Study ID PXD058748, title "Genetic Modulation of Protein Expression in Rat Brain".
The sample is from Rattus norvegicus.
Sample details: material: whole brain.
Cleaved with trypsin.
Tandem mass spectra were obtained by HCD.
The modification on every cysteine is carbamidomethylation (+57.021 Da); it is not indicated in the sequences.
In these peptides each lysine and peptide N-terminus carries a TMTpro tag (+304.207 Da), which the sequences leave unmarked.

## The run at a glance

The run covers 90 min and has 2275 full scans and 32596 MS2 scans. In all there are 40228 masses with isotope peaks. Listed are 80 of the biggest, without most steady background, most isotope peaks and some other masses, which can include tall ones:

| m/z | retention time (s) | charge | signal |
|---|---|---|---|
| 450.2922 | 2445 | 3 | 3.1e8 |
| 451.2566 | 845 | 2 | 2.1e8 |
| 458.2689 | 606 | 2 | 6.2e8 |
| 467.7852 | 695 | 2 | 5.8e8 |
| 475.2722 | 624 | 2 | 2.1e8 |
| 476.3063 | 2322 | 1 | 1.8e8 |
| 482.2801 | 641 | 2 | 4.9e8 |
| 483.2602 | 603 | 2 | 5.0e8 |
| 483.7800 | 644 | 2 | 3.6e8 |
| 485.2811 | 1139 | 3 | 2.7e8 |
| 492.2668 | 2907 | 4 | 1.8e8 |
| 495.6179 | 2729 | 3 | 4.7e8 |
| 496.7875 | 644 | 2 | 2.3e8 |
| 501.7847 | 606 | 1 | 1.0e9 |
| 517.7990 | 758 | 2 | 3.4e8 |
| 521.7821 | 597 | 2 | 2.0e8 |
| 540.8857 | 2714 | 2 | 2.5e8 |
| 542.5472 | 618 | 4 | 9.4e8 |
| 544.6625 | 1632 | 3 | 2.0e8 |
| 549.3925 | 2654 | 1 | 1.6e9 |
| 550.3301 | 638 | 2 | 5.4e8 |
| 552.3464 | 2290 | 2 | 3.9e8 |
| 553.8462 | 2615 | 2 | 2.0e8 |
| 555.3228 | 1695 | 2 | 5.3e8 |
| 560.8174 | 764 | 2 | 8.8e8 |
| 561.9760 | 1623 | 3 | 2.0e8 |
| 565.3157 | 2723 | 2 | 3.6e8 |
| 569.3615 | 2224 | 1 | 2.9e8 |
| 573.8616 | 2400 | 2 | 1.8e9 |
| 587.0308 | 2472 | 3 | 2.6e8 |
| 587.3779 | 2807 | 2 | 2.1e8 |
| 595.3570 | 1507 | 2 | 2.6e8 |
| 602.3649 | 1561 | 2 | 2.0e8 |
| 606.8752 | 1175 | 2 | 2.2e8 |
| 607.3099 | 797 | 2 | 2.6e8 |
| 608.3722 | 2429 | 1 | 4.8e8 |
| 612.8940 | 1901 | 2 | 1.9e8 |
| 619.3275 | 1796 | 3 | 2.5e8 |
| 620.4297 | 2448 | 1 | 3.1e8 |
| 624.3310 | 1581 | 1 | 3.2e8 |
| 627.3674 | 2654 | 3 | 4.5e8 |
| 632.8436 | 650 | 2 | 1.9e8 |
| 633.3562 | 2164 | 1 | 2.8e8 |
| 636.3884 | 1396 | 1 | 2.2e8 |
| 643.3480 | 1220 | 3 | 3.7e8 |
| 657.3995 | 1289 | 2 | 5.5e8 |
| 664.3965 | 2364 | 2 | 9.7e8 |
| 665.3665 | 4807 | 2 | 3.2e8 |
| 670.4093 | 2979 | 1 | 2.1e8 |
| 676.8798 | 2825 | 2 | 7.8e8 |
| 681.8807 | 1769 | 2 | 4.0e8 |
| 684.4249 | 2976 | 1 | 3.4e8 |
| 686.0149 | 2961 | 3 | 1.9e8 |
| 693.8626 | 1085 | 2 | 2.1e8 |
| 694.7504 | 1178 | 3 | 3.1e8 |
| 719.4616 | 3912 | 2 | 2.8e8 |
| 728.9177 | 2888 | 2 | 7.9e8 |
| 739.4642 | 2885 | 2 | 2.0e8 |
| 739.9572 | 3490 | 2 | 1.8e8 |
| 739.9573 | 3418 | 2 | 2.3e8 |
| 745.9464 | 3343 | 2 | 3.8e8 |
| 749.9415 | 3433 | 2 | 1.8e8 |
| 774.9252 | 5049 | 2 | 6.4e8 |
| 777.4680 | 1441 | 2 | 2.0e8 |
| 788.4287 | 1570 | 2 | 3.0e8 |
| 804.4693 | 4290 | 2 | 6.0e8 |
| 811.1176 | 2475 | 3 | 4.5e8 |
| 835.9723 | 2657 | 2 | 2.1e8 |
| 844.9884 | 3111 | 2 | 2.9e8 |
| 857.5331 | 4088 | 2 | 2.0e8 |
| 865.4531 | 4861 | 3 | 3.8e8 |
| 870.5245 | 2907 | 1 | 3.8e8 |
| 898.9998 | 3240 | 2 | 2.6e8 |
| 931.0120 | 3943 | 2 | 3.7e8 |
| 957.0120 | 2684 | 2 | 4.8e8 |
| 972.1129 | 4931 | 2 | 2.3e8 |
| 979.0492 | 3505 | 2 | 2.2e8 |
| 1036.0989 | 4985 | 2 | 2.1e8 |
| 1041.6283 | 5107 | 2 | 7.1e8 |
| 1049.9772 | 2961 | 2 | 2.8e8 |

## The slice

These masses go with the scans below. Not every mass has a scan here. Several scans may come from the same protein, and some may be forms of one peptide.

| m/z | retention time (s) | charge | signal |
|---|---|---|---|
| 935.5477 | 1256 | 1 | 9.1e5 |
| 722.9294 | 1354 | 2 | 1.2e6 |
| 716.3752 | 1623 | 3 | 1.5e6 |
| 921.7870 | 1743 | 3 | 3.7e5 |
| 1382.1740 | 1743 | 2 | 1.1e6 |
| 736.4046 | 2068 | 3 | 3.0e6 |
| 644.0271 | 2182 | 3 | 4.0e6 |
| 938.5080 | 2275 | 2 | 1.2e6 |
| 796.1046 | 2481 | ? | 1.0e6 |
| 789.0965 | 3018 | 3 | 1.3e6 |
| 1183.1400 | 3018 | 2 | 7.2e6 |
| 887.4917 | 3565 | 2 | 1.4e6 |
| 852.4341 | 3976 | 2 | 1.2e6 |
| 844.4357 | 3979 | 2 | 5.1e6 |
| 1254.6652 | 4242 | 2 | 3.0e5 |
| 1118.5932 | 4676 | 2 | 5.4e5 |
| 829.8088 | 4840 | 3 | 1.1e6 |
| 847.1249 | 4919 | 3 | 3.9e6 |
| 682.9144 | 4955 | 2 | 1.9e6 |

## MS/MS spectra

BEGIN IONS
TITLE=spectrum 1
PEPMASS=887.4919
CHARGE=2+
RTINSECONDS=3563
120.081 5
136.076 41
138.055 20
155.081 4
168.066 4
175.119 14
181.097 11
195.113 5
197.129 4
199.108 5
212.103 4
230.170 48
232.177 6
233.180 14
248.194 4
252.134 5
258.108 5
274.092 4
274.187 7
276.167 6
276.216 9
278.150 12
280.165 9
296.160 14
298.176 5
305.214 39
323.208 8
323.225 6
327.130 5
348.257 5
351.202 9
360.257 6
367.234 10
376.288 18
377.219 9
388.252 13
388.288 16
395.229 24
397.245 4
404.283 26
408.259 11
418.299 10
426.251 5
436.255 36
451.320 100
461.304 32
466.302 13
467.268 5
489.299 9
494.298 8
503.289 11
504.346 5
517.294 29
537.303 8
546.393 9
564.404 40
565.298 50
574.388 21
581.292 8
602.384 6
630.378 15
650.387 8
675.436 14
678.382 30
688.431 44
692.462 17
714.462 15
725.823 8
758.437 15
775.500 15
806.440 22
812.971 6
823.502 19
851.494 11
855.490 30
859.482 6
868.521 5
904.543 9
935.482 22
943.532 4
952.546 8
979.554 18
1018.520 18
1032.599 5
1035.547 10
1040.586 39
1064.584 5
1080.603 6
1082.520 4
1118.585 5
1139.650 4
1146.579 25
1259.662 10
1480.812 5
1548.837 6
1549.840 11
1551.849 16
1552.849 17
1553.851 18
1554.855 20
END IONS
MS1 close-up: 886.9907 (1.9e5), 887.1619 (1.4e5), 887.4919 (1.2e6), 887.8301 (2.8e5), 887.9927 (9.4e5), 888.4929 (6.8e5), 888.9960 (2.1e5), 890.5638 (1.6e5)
Candidates:
1. MELQEM(+15.99)QLK (confident)
Interpreted peaks:
305.214 → cleaved tag
408.259 → a1
436.255 → b1
451.320 → y1
537.303 → a2
546.393 → y2-H2O
564.404 → y2
565.298 → b2
650.387 → a3
675.436 → y3-NH3
678.382 → b3
692.462 → y3
775.500 → y4-CH4SO
806.440 → b4
855.490 → precursor-CH4SO++
904.543 → y5-CH4SO
935.482 → b5
1018.520 → b6-CH4SO
1032.599 → y6-CH4SO
1082.520 → b6
1146.579 → b7-CH4SO
1259.662 → b8-CH4SO

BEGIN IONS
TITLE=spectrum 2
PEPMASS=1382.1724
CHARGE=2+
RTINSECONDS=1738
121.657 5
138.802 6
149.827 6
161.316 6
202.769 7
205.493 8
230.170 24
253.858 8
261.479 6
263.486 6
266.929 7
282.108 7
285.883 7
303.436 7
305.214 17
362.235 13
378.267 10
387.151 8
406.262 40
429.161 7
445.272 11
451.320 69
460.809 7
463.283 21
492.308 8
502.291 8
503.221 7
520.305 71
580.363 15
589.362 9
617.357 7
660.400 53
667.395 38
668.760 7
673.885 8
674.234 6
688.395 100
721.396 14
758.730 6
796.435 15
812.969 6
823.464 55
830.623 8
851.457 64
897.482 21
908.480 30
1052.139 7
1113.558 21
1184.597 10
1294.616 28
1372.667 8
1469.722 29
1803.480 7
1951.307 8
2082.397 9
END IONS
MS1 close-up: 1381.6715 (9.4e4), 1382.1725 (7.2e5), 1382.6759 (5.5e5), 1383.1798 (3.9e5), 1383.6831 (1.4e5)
Candidates:
1. TGGPAYGPSSDPSTASETESEK (confident)
Interpreted peaks:
305.214 → cleaved tag
378.267 → a1
387.151 → internal PSSD
406.262 → b1
445.272 → b2-H2O
451.320 → y1
463.283 → b2
492.308 → a3
502.291 → b3-H2O
520.305 → b3
580.363 → y2
589.362 → a4
617.357 → b4
660.400 → a5
667.395 → y3
688.395 → b5
796.435 → y4
823.464 → a6
851.457 → b6
897.482 → y5
908.480 → b7
1113.558 → y7
1184.597 → y8
1294.616 → b11
1372.667 → y10
1469.722 → y11

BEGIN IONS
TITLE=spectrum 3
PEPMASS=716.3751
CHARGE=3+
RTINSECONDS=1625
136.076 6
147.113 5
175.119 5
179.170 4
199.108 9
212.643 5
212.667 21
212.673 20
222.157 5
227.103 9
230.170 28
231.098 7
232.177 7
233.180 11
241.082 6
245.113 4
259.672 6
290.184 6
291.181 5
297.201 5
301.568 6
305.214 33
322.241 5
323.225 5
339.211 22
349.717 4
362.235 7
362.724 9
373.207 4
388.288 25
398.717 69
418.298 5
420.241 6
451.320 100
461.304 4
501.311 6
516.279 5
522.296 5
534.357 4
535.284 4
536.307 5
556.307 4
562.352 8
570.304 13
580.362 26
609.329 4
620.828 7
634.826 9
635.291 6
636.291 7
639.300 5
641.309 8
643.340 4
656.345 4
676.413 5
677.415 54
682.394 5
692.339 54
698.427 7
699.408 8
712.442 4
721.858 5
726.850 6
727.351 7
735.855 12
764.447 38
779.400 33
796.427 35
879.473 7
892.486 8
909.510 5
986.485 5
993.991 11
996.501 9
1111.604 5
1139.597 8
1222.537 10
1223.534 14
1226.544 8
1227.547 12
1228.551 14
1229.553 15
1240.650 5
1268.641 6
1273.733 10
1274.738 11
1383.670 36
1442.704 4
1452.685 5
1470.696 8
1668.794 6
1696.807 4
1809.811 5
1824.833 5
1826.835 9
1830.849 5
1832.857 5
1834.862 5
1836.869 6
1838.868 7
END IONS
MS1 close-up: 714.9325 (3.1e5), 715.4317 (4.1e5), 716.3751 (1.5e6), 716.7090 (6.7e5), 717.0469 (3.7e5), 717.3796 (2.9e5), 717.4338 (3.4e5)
Candidates:
1. GRYDITEEDSPEK (confident)
Interpreted peaks:
136.076 → Imm-Y
199.108 → internal PE-CO
227.103 → internal PE
231.098 → internal TE
259.672 → b2++
305.214 → cleaved tag
339.211 → y3++
362.235 → b1
398.717 → b4++
451.320 → y1
501.311 → b2-NH3
562.352 → y2-H2O
570.304 → b7++
580.362 → y2
634.826 → b8++
677.415 → y3
692.339 → b9++
726.850 → b10-H2O++
727.351 → b10-H2O++ isotope
735.855 → b10++
764.447 → y4
779.400 → b4-NH3
796.427 → b4
879.473 → y5
892.486 → b5-NH3
909.510 → b5
1111.604 → a7
1139.597 → b7
1240.650 → a8
1268.641 → b8
1383.670 → b9
1442.704 → a10
1452.685 → b10-H2O
1470.696 → b10
1668.794 → a12
1696.807 → b12

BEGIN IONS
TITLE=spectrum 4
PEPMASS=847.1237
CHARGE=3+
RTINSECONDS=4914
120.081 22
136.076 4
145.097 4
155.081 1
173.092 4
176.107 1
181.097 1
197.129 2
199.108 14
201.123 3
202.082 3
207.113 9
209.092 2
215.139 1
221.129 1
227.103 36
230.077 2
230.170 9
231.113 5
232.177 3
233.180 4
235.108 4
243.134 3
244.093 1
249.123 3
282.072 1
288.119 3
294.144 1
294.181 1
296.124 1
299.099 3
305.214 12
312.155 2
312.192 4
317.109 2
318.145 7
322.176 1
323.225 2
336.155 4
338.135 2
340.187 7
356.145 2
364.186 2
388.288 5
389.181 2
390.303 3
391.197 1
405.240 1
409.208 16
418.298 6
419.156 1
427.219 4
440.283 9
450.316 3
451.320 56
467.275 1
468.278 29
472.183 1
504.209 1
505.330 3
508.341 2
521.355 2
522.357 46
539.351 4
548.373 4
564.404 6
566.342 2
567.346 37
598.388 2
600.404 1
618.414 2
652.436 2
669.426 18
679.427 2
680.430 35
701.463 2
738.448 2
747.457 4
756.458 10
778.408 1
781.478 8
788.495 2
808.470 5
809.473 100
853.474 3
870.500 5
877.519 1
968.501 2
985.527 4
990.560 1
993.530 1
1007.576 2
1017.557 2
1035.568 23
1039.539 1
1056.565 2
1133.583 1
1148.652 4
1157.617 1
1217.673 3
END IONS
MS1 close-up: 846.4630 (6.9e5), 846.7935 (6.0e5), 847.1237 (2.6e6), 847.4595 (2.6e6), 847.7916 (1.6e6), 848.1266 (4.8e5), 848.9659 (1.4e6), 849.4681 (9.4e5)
Candidates:
1. YVLEPEISFTADNSFAK (confident)
Interpreted peaks:
120.081 → Imm-F
136.076 → Imm-Y
145.097 → internal TA-CO
155.081 → internal TA-H2O
173.092 → internal TA
199.108 → internal EP-CO
201.123 → internal IS
202.082 → internal NS
207.113 → internal SF-CO
209.092 → internal EP-H2O
215.139 → internal LE-CO
221.129 → internal FT-CO
227.103 → internal EP
230.077 → internal DN
231.113 → internal FT-H2O
235.108 → internal SF
243.134 → internal LE
249.123 → internal FT
288.119 → internal TAD
299.099 → internal DNS-H2O
305.214 → cleaved tag
317.109 → internal DNS
318.145 → internal SFT-H2O
322.176 → internal LEP-H2O
336.155 → internal SFT
338.135 → internal EPE-H2O
340.187 → internal LEP
356.145 → internal EPE
427.219 → internal PEIS
440.283 → a1
451.320 → y1
468.278 → b1
505.330 → y2-NH3
522.357 → y2
539.351 → a2
567.346 → b2
652.436 → a3
669.426 → y3
680.430 → b3
738.448 → y4-H2O
756.458 → y4
781.478 → a4
809.473 → b4
853.474 → y5-NH3
870.500 → y5
968.501 → y6-NH3
985.527 → y6
1007.576 → a6
1017.557 → b6-H2O
1035.568 → b6
1039.539 → y7-NH3
1056.565 → y7
1148.652 → b7
1157.617 → y8
1217.673 → b8-H2O

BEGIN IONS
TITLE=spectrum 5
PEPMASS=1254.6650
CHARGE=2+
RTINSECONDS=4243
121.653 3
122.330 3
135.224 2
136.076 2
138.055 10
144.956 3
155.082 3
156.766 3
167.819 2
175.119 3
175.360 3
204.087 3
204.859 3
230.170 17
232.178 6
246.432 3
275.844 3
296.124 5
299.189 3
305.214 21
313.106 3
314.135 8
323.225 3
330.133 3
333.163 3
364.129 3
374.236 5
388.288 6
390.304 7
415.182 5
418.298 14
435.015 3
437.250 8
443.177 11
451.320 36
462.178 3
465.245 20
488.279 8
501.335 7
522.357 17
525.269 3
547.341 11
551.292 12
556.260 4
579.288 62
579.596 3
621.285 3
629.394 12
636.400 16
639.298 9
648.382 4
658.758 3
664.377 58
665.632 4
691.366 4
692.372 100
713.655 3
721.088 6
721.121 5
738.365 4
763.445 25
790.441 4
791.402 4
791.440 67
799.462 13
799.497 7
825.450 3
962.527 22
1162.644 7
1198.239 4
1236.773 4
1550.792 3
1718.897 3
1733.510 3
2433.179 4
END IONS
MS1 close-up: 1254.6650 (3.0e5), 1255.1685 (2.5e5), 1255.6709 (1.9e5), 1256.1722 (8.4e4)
Candidates:
1. CNLVPTDEITVYYNAK (confident)
Interpreted peaks:
136.076 → Imm-Y
296.124 → internal PTD-H2O
305.214 → cleaved tag
314.135 → internal PTD
437.250 → a1
443.177 → internal PTDE
451.320 → y1
465.245 → b1
522.357 → y2
551.292 → a2
556.260 → internal PTDEI
579.288 → b2
636.400 → y3
664.377 → a3
692.372 → b3
763.445 → a4
791.440 → b4
799.462 → y4
962.527 → y5
1162.644 → y7

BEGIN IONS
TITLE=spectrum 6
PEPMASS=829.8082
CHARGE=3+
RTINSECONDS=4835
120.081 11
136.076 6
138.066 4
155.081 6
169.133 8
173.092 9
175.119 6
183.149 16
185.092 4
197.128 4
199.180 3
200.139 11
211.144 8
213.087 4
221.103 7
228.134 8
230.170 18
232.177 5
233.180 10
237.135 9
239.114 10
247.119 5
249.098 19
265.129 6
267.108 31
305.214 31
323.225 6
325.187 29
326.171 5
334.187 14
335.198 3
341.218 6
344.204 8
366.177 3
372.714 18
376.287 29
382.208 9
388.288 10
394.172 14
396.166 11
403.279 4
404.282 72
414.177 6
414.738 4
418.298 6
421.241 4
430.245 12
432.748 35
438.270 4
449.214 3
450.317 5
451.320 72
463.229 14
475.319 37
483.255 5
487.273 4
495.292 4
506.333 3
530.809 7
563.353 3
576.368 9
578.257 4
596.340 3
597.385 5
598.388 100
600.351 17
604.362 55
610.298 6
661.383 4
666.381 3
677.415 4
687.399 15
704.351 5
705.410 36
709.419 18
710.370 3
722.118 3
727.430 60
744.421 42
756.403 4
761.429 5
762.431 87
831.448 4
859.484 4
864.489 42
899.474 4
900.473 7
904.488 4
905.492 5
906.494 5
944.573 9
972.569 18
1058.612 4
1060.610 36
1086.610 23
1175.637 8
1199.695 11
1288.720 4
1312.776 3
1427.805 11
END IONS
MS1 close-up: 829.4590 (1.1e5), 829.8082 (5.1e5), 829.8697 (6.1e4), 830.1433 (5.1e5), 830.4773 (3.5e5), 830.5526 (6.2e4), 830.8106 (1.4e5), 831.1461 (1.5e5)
Candidates:
1. VAETGPLNLIDPVHEFK (confident)
Interpreted peaks:
120.081 → Imm-F
155.081 → internal GP
169.133 → internal PV-CO
183.149 → internal PL-CO
185.092 → internal DP-CO
197.128 → internal PV
200.139 → internal LN-CO
211.144 → internal PL
213.087 → internal DP
228.134 → internal LN
237.135 → internal VH
239.114 → internal HE-CO
249.098 → internal HE-H2O
267.108 → internal HE
305.214 → cleaved tag
325.187 → internal PLN
326.171 → internal IDP
334.187 → internal PVH
341.218 → internal LNL
366.177 → internal VHE
376.287 → a1
382.208 → internal GPLN
396.166 → internal HEF-H2O
404.282 → b1
414.177 → internal HEF
432.748 → y4++
438.270 → internal PLNL
449.214 → internal DPVH
451.320 → y1
463.229 → internal PVHE
475.319 → b2
530.809 → y6++
576.368 → a3
598.388 → y2
604.362 → b3
610.298 → internal PVHEF
666.381 → internal PLNLID
677.415 → a4
687.399 → b4-H2O
705.410 → b4
709.419 → y3-H2O
727.430 → y3
744.421 → b5-H2O
762.431 → b5
859.484 → b6
864.489 → y4
944.573 → a7
972.569 → b7
1058.612 → a8
1060.610 → y6
1086.610 → b8
1175.637 → y7
1199.695 → b9
1288.720 → y8
1312.776 → b10
1427.805 → b11

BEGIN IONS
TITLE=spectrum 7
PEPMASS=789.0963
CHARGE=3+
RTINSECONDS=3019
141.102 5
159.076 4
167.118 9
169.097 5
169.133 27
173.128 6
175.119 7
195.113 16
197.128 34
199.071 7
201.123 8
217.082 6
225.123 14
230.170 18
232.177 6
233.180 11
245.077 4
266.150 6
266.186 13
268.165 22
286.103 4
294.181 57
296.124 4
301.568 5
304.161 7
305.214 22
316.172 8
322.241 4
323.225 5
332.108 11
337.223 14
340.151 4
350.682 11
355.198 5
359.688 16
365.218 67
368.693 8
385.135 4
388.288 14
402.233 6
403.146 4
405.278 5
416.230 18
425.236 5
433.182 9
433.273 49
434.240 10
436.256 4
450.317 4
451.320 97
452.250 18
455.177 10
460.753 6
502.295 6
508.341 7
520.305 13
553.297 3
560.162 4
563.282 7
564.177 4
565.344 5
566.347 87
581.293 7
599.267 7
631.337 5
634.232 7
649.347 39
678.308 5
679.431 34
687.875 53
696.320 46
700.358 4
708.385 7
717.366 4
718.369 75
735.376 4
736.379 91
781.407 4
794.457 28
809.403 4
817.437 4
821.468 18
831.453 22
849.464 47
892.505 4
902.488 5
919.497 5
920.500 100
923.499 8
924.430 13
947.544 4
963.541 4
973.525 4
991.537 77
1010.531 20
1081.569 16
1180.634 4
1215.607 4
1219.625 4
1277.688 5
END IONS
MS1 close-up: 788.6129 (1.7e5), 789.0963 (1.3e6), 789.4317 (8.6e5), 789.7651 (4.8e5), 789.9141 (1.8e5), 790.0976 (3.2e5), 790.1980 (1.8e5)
Candidates:
1. QSESIAAPPVASEDIDK (confident)
Interpreted peaks:
141.102 → internal AP-CO
159.076 → internal AS
167.118 → internal PP-CO
169.097 → internal AP
169.133 → internal PV-CO
173.128 → internal SI-CO
195.113 → internal PP
197.128 → internal PV
199.071 → internal SE-H2O
201.123 → internal SI
217.082 → internal SE
245.077 → internal ED
266.150 → internal APP
268.165 → internal PVA
294.181 → internal PPV
305.214 → cleaved tag
332.108 → internal SED
355.198 → internal PVAS
365.218 → internal APPV
403.146 → internal ASED
405.278 → a1
433.273 → b1
451.320 → y1
452.250 → internal PPVAS
502.295 → b2-H2O
520.305 → b2
566.347 → y2
581.293 → internal PPVASE
599.267 → internal PVASED
631.337 → b3-H2O
649.347 → b3
679.431 → y3
687.875 → y10++
708.385 → a4
718.369 → b4-H2O
736.379 → b4
794.457 → y4
821.468 → a5
831.453 → b5-H2O
849.464 → b5
892.505 → a6
902.488 → b6-H2O
920.500 → b6
923.499 → y5
963.541 → a7
973.525 → b7-H2O
991.537 → b7
1010.531 → y6
1081.569 → y7
1180.634 → y8
1277.688 → y9

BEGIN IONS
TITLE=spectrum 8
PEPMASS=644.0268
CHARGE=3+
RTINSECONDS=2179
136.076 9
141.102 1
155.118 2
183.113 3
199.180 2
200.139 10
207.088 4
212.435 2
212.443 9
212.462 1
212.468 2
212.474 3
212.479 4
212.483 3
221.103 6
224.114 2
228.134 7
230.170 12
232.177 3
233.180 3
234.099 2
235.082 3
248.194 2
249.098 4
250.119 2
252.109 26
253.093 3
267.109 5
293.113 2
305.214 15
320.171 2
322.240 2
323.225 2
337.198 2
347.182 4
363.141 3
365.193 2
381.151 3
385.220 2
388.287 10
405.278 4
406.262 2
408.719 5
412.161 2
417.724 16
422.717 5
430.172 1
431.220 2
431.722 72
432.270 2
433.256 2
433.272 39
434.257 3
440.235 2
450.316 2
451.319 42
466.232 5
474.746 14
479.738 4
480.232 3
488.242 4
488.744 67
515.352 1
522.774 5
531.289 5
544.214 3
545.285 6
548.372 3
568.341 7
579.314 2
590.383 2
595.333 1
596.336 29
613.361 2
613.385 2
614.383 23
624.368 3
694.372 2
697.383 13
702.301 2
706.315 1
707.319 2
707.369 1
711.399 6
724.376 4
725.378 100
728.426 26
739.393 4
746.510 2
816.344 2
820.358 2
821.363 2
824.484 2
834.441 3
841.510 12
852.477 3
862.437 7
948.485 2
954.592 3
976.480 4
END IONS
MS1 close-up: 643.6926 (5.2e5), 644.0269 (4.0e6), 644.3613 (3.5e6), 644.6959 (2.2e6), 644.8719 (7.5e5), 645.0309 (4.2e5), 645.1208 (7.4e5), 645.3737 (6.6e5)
Candidates:
1. QYEHNIINYK (confident)
Interpreted peaks:
136.076 → Imm-Y
200.139 → internal NI-CO
224.114 → internal HN-CO
228.134 → internal NI
249.098 → internal EH-H2O
252.109 → internal HN
267.109 → internal EH
293.113 → internal YE
305.214 → cleaved tag
363.141 → internal EHN-H2O
365.193 → internal HNI
381.151 → internal EHN
405.278 → a1
412.161 → internal YEH-H2O
422.717 → b4-H2O++
430.172 → internal YEH
431.722 → b4++
433.272 → b1
451.319 → y1
479.738 → b5-H2O++
480.232 → b5-NH3++
488.744 → b5++
544.214 → internal YEHN
545.285 → b6++
568.341 → a2
579.314 → b2-NH3
596.336 → b2
614.383 → y2
697.383 → a3
707.369 → b3-H2O
711.399 → y3-NH3
725.378 → b3
728.426 → y3
824.484 → y4-NH3
834.441 → a4
841.510 → y4
862.437 → b4
948.485 → a5
954.592 → y5
976.480 → b5

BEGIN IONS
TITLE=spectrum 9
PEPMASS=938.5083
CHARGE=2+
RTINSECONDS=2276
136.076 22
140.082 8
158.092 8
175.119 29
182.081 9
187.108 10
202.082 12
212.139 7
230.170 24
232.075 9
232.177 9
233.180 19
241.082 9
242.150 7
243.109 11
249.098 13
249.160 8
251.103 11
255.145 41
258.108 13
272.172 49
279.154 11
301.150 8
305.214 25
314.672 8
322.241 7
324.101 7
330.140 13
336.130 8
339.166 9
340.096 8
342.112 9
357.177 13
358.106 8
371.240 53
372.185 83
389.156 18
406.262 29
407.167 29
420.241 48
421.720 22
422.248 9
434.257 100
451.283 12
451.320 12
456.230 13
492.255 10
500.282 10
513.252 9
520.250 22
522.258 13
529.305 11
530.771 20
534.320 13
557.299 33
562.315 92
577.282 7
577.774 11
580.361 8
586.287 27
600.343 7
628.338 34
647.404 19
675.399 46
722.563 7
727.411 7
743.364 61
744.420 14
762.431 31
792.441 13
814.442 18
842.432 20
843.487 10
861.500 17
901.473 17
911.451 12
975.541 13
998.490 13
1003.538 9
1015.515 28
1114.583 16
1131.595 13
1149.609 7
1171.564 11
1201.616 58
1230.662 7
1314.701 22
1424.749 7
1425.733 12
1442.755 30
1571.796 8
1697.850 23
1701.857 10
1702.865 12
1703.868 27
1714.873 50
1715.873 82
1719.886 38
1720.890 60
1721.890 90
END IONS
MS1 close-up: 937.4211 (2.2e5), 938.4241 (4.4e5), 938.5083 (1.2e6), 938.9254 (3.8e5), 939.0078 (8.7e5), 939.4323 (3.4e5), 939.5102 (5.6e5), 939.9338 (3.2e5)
Candidates:
1. EQISVNSSVQEVPR (confident)
Interpreted peaks:
158.092 → y1-NH3
175.119 → y1
187.108 → internal SV
202.082 → internal NS
242.150 → internal QI
255.145 → y2-NH3
258.108 → internal QE
272.172 → y2
301.150 → internal SVN
305.214 → cleaved tag
339.166 → internal VQE-H2O
357.177 → internal VQE
371.240 → y3
406.262 → a1
434.257 → b1
500.282 → y4
534.320 → a2
562.315 → b2
628.338 → y5
647.404 → a3
675.399 → b3
727.411 → y6
744.420 → b4-H2O
762.431 → b4
814.442 → y7
843.487 → b5-H2O
861.500 → b5
901.473 → y8
975.541 → b6
998.490 → y9-NH3
1015.515 → y9
1114.583 → y10
1131.595 → b8-H2O
1149.609 → b8
1201.616 → y11
1230.662 → b9-H2O
1314.701 → y12
1424.749 → y13-H2O
1425.733 → y13-NH3
1442.755 → y13

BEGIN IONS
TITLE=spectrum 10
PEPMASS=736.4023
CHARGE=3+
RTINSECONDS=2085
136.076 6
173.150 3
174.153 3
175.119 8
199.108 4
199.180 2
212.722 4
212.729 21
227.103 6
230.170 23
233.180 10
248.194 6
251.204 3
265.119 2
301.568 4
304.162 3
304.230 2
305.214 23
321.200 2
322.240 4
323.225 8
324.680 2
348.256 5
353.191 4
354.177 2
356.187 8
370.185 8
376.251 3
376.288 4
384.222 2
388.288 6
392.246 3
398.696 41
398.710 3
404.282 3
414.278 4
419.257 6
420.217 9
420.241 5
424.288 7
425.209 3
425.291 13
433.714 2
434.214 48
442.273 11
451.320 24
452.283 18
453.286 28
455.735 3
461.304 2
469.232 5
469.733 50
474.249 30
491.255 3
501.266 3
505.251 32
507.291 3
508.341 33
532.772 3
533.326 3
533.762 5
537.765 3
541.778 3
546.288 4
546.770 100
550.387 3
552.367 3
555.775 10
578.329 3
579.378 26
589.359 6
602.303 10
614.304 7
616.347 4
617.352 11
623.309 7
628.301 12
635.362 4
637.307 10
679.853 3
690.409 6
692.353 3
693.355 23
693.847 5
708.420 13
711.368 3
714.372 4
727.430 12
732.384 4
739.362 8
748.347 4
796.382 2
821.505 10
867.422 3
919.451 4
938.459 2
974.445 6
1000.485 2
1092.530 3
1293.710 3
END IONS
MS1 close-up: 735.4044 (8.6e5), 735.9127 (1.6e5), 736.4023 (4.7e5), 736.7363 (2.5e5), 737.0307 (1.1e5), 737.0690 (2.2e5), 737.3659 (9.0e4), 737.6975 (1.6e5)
Candidates:
1. HCHGAAATYILEAGK (confident)
Interpreted peaks:
136.076 → Imm-Y
265.119 → internal TY
305.214 → cleaved tag
370.185 → b3++
398.696 → b4++
414.278 → a1
425.209 → b5-H2O++
434.214 → b5++
442.273 → b1
451.320 → y1
469.733 → b6++
505.251 → b7++
508.341 → y2
546.770 → b8-H2O++
555.775 → b8++
579.378 → y3
602.303 → b2
628.301 → b9-H2O++
637.307 → b9++
690.409 → y4-H2O
693.847 → b10++
708.420 → y4
711.368 → a3
739.362 → b3
796.382 → b4
821.505 → y5
867.422 → b5
938.459 → b6
1092.530 → b8-H2O

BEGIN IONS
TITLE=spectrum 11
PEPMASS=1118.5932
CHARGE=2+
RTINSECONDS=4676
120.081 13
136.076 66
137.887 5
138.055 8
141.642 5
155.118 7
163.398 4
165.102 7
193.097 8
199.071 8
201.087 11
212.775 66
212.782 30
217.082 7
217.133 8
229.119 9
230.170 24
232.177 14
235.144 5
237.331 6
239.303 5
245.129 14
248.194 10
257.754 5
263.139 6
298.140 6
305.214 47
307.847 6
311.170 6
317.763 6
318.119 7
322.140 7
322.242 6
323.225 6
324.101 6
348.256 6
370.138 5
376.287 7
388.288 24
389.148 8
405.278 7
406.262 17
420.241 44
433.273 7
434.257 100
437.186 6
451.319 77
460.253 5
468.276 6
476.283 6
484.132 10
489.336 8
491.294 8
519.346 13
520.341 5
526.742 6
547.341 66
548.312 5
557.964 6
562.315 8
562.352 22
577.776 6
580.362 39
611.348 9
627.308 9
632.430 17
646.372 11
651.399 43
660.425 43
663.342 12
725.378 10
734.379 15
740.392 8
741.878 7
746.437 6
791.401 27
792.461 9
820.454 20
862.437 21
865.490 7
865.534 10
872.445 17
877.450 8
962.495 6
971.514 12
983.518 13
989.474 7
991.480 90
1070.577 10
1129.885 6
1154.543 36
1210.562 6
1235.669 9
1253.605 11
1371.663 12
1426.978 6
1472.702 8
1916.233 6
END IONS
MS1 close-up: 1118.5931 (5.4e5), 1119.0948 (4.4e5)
Candidates:
1. ELICYCLDTIAEK (confident)
Interpreted peaks:
136.076 → Imm-Y
305.214 → cleaved tag
389.148 → internal CLD
406.262 → a1
434.257 → b1
437.186 → internal ICY
451.319 → y1
484.132 → internal CYC
519.346 → a2
547.341 → b2
562.352 → y2-H2O
580.362 → y2
632.430 → a3
651.399 → y3
660.425 → b3
792.461 → a4
820.454 → b4
865.534 → y5
983.518 → b5
1235.669 → y8-H2O
1371.663 → b8
1472.702 → b9

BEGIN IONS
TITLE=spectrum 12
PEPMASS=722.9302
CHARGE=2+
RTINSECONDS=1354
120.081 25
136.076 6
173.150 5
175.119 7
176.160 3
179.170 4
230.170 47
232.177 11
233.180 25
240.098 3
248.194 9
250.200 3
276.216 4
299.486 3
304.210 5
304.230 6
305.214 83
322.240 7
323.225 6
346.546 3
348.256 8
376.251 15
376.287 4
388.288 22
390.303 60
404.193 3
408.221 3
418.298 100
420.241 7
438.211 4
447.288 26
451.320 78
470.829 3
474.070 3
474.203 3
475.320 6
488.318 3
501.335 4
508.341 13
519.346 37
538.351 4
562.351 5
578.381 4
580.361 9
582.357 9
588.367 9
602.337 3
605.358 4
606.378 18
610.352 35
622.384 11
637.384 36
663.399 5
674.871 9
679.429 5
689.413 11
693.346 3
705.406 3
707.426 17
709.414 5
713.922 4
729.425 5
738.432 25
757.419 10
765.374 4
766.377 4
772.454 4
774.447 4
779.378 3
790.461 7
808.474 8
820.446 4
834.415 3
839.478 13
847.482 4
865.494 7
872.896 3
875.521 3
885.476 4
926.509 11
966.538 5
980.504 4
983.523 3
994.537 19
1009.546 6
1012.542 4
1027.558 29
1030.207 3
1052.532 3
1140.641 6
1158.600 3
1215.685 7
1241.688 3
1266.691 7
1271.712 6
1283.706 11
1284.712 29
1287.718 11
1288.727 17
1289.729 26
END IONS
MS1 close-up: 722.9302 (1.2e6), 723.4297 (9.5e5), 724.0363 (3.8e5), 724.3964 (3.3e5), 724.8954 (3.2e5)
Candidates:
1. ITSTTGEK (confident)
Interpreted peaks:
305.214 → cleaved tag
390.303 → a1
418.298 → b1
420.241 → y5++
451.320 → y1
501.335 → b2-H2O
519.346 → b2
562.351 → y2-H2O
578.381 → a3
580.361 → y2
588.367 → b3-H2O
606.378 → b3
637.384 → y3
679.429 → a4
689.413 → b4-H2O
707.426 → b4
713.922 → precursor-H2O++
738.432 → y4
790.461 → b5-H2O
808.474 → b5
839.478 → y5
847.482 → b6-H2O
865.494 → b6
926.509 → y6
966.538 → a7
994.537 → b7
1009.546 → y7-H2O
1027.558 → y7

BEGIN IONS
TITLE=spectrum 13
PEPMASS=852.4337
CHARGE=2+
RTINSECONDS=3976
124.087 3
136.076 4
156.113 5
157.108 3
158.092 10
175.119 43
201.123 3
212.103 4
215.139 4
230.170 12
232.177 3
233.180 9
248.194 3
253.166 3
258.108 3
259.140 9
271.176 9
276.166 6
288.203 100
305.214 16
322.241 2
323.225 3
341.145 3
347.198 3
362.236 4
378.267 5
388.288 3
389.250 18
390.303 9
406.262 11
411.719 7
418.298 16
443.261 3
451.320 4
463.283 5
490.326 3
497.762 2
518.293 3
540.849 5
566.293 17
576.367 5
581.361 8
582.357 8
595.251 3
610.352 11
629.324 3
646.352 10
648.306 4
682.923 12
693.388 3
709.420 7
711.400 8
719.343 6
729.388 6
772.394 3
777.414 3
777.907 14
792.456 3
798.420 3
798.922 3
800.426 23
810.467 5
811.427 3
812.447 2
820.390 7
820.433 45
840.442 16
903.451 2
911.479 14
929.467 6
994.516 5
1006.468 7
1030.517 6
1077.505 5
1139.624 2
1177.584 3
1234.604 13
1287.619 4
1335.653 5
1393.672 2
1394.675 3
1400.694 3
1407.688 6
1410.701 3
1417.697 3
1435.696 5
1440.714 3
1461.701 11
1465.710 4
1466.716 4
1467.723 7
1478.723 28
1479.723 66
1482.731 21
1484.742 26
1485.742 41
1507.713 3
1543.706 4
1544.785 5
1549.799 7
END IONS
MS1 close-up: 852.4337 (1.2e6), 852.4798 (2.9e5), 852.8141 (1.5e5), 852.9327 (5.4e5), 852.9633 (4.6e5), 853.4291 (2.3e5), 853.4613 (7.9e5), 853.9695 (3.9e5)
Candidates:
1. TGFTEAM(+15.99)QELTR (confident)
Interpreted peaks:
157.108 → y1-H2O
158.092 → y1-NH3
175.119 → y1
259.140 → y2-NH3
276.166 → y2
305.214 → cleaved tag
378.267 → a1
389.250 → y3
406.262 → b1
463.283 → b2
518.293 → y4
582.357 → a3
610.352 → b3
629.324 → y5-NH3
646.352 → y5
693.388 → b4-H2O
711.400 → b4
729.388 → y6-CH4SO
800.426 → y7-CH4SO
812.447 → a5
820.433 → precursor-CH4SO++
840.442 → b5
911.479 → b6
929.467 → y8-CH4SO
994.516 → b7-CH4SO
1030.517 → y9-CH4SO
1177.584 → y10-CH4SO
1234.604 → y11-CH4SO
1410.701 → b10-H2O

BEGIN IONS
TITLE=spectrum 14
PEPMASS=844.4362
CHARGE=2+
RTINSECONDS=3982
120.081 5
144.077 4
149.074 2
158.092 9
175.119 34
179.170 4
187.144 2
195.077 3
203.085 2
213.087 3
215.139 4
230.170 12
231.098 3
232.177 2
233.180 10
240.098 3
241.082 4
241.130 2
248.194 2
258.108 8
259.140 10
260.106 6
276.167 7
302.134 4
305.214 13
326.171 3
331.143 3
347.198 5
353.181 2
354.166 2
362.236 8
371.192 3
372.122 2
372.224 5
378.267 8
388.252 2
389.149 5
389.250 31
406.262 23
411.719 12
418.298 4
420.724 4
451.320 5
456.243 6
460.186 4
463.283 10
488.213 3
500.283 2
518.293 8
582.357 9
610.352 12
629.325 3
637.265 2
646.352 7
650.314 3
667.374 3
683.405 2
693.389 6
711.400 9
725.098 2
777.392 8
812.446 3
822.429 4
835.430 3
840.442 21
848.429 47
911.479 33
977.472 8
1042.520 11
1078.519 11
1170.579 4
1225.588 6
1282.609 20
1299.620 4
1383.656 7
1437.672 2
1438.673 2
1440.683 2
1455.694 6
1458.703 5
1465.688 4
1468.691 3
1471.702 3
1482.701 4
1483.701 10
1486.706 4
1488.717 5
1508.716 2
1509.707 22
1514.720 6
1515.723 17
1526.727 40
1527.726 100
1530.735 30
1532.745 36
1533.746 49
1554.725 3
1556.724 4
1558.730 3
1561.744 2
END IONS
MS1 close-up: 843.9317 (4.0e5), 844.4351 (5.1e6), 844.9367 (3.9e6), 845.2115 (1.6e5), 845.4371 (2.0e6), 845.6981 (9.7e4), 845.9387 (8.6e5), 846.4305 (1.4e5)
Relative to scan 13, this peptide measures about 16.00 Da lighter. The peaks in common include scan 13's b4, b5, b6, y1, y2, y3, y4 and y5.
Candidates:
1. TGFTEAMQELTR (confident)
Interpreted peaks:
120.081 → Imm-F
158.092 → y1-NH3
175.119 → y1
187.144 → internal LT-CO
203.085 → internal AM
213.087 → internal TE-H2O
215.139 → internal LT
231.098 → internal TE
240.098 → internal QE-H2O
258.108 → internal QE
259.140 → y2-NH3
260.106 → internal MQ
276.167 → y2
302.134 → internal TEA
305.214 → cleaved tag
331.143 → internal AMQ
353.181 → internal QEL-H2O
371.192 → internal QEL
372.224 → y3-NH3
378.267 → a1
389.149 → internal MQE
389.250 → y3
406.262 → b1
460.186 → internal EAMQ
463.283 → b2
500.283 → y4-H2O
518.293 → y4
582.357 → a3
610.352 → b3
629.325 → y5-NH3
646.352 → y5
683.405 → a4
693.389 → b4-H2O
711.400 → b4
777.392 → y6
812.446 → a5
822.429 → b5-H2O
835.430 → precursor-H2O++
840.442 → b5
848.429 → y7
911.479 → b6
977.472 → y8
1042.520 → b7
1078.519 → y9
1170.579 → b8
1225.588 → y10
1282.609 → y11
1299.620 → b9

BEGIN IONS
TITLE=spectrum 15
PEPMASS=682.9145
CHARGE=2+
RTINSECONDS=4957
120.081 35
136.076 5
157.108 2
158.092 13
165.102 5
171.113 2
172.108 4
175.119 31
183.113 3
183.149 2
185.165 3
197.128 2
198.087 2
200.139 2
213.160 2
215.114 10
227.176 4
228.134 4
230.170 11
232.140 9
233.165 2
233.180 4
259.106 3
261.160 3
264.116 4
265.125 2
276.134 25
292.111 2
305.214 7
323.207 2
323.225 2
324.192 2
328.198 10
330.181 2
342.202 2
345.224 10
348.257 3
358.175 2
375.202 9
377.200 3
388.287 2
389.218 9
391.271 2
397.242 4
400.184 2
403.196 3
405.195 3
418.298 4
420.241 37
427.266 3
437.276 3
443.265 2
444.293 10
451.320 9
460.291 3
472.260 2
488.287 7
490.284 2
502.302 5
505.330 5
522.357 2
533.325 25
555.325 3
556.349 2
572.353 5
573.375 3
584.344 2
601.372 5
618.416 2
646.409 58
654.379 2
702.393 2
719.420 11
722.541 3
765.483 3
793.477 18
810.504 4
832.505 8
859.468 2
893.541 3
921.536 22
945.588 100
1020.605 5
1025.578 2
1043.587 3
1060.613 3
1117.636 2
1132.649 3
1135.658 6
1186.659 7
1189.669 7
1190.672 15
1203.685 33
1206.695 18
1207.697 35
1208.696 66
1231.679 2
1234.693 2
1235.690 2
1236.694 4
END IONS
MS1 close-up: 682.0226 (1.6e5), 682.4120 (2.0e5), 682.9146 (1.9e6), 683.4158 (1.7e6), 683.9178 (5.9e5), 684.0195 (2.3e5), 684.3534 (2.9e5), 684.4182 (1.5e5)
Candidates:
1. DLLFQVLGR (confident)
Interpreted peaks:
120.081 → Imm-F
157.108 → y1-H2O
158.092 → y1-NH3
171.113 → internal LG
175.119 → y1
185.165 → internal VL-CO
200.139 → internal QV-CO
213.160 → internal VL
215.114 → y2-NH3
227.176 → internal LL
228.134 → internal QV
232.140 → y2
233.165 → internal LF-CO
261.160 → internal LF
276.134 → internal FQ
305.214 → cleaved tag
328.198 → y3-NH3
345.224 → y3
375.202 → internal FQV
389.218 → internal LFQ
420.241 → b1
427.266 → y4-NH3
444.293 → y4
488.287 → internal LFQV
502.302 → internal LLFQ
505.330 → a2
533.325 → b2
555.325 → y5-NH3
572.353 → y5
618.416 → a3
646.409 → b3
702.393 → y6-NH3
719.420 → y6
765.483 → a4
793.477 → b4
832.505 → y7
893.541 → a5
921.536 → b5
945.588 → y8
1020.605 → b6

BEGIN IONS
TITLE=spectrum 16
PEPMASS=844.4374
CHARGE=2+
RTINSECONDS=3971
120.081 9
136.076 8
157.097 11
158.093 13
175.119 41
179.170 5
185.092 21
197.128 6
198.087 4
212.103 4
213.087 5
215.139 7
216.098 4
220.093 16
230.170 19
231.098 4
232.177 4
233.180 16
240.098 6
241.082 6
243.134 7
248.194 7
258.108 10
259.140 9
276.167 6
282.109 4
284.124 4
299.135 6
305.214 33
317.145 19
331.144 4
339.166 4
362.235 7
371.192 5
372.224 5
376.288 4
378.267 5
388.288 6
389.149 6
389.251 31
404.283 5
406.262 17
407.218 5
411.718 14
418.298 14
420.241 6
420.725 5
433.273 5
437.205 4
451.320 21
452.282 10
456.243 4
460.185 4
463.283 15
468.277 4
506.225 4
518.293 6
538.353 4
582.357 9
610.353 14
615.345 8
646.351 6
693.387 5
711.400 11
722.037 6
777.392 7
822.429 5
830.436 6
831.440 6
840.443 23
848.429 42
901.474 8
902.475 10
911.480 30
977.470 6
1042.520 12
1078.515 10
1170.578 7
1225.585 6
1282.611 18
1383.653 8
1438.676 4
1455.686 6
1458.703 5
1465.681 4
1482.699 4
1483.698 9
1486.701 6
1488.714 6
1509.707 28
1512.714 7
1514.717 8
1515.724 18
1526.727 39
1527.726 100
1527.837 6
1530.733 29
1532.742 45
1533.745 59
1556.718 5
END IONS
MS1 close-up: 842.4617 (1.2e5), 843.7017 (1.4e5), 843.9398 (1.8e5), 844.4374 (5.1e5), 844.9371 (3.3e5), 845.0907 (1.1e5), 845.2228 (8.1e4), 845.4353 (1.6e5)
The same precursor as scan 14 and at about the same time. Recurring here: that scan's y4, y5, y6, y7, y8, y9, y10 and y11.
Candidates:
1. TGFTEAMQELTR (confident)
Interpreted peaks:
120.081 → Imm-F
158.093 → y1-NH3
175.119 → y1
259.140 → y2-NH3
276.167 → y2
305.214 → cleaved tag
331.144 → internal AMQ
371.192 → internal QEL
372.224 → y3-NH3
378.267 → a1
389.149 → internal MQE
389.251 → y3
406.262 → b1
460.185 → internal EAMQ
463.283 → b2
518.293 → y4
582.357 → a3
610.353 → b3
646.351 → y5
693.387 → b4-H2O
711.400 → b4
777.392 → y6
822.429 → b5-H2O
840.443 → b5
848.429 → y7
911.480 → b6
977.470 → y8
1042.520 → b7
1078.515 → y9
1170.578 → b8
1225.585 → y10
1282.611 → y11

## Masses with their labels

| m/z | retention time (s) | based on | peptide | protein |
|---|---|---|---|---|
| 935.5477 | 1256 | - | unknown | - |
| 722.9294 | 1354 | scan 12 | ITSTTGEK | Scaper |
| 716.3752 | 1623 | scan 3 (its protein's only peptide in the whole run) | GRYDITEEDSPEK | Phax (rests on one peptide) |
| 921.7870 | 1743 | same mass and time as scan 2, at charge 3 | TGGPAYGPSSDPSTASETESEK | Fxr2 |
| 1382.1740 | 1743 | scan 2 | TGGPAYGPSSDPSTASETESEK | Fxr2 |
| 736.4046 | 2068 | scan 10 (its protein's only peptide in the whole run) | HCHGAAATYILEAGK | Commd3 (rests on one peptide) |
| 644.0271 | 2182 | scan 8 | QYEHNIINYK | Actn2 |
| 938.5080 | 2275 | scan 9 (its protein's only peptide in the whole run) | EQISVNSSVQEVPR | Fbxo30 (rests on one peptide) |
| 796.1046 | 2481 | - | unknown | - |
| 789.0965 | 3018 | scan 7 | QSESIAAPPVASEDIDK | Dmxl2 |
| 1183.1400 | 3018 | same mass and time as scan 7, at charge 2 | QSESIAAPPVASEDIDK | Dmxl2 |
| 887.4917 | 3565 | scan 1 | MELQEM(+15.99)QLK | Tpm2 (or a close relative) |
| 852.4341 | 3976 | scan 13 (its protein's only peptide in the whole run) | TGFTEAM(+15.99)QELTR | Arhgef33 (rests on one peptide) |
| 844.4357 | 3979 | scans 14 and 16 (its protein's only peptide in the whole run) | TGFTEAMQELTR | Arhgef33 (rests on one peptide) |
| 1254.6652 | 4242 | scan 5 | CNLVPTDEITVYYNAK | Iars1 |
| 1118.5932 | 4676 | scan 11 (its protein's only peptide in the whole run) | ELICYCLDTIAEK | Xrcc4 (rests on one peptide) |
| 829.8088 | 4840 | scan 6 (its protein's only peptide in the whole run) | VAETGPLNLIDPVHEFK | Samd9l (rests on one peptide) |
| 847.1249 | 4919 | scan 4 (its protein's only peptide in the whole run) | YVLEPEISFTADNSFAK | Uggt1 (rests on one peptide) |
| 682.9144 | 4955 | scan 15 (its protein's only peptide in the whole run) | DLLFQVLGR | Farsb (rests on one peptide) |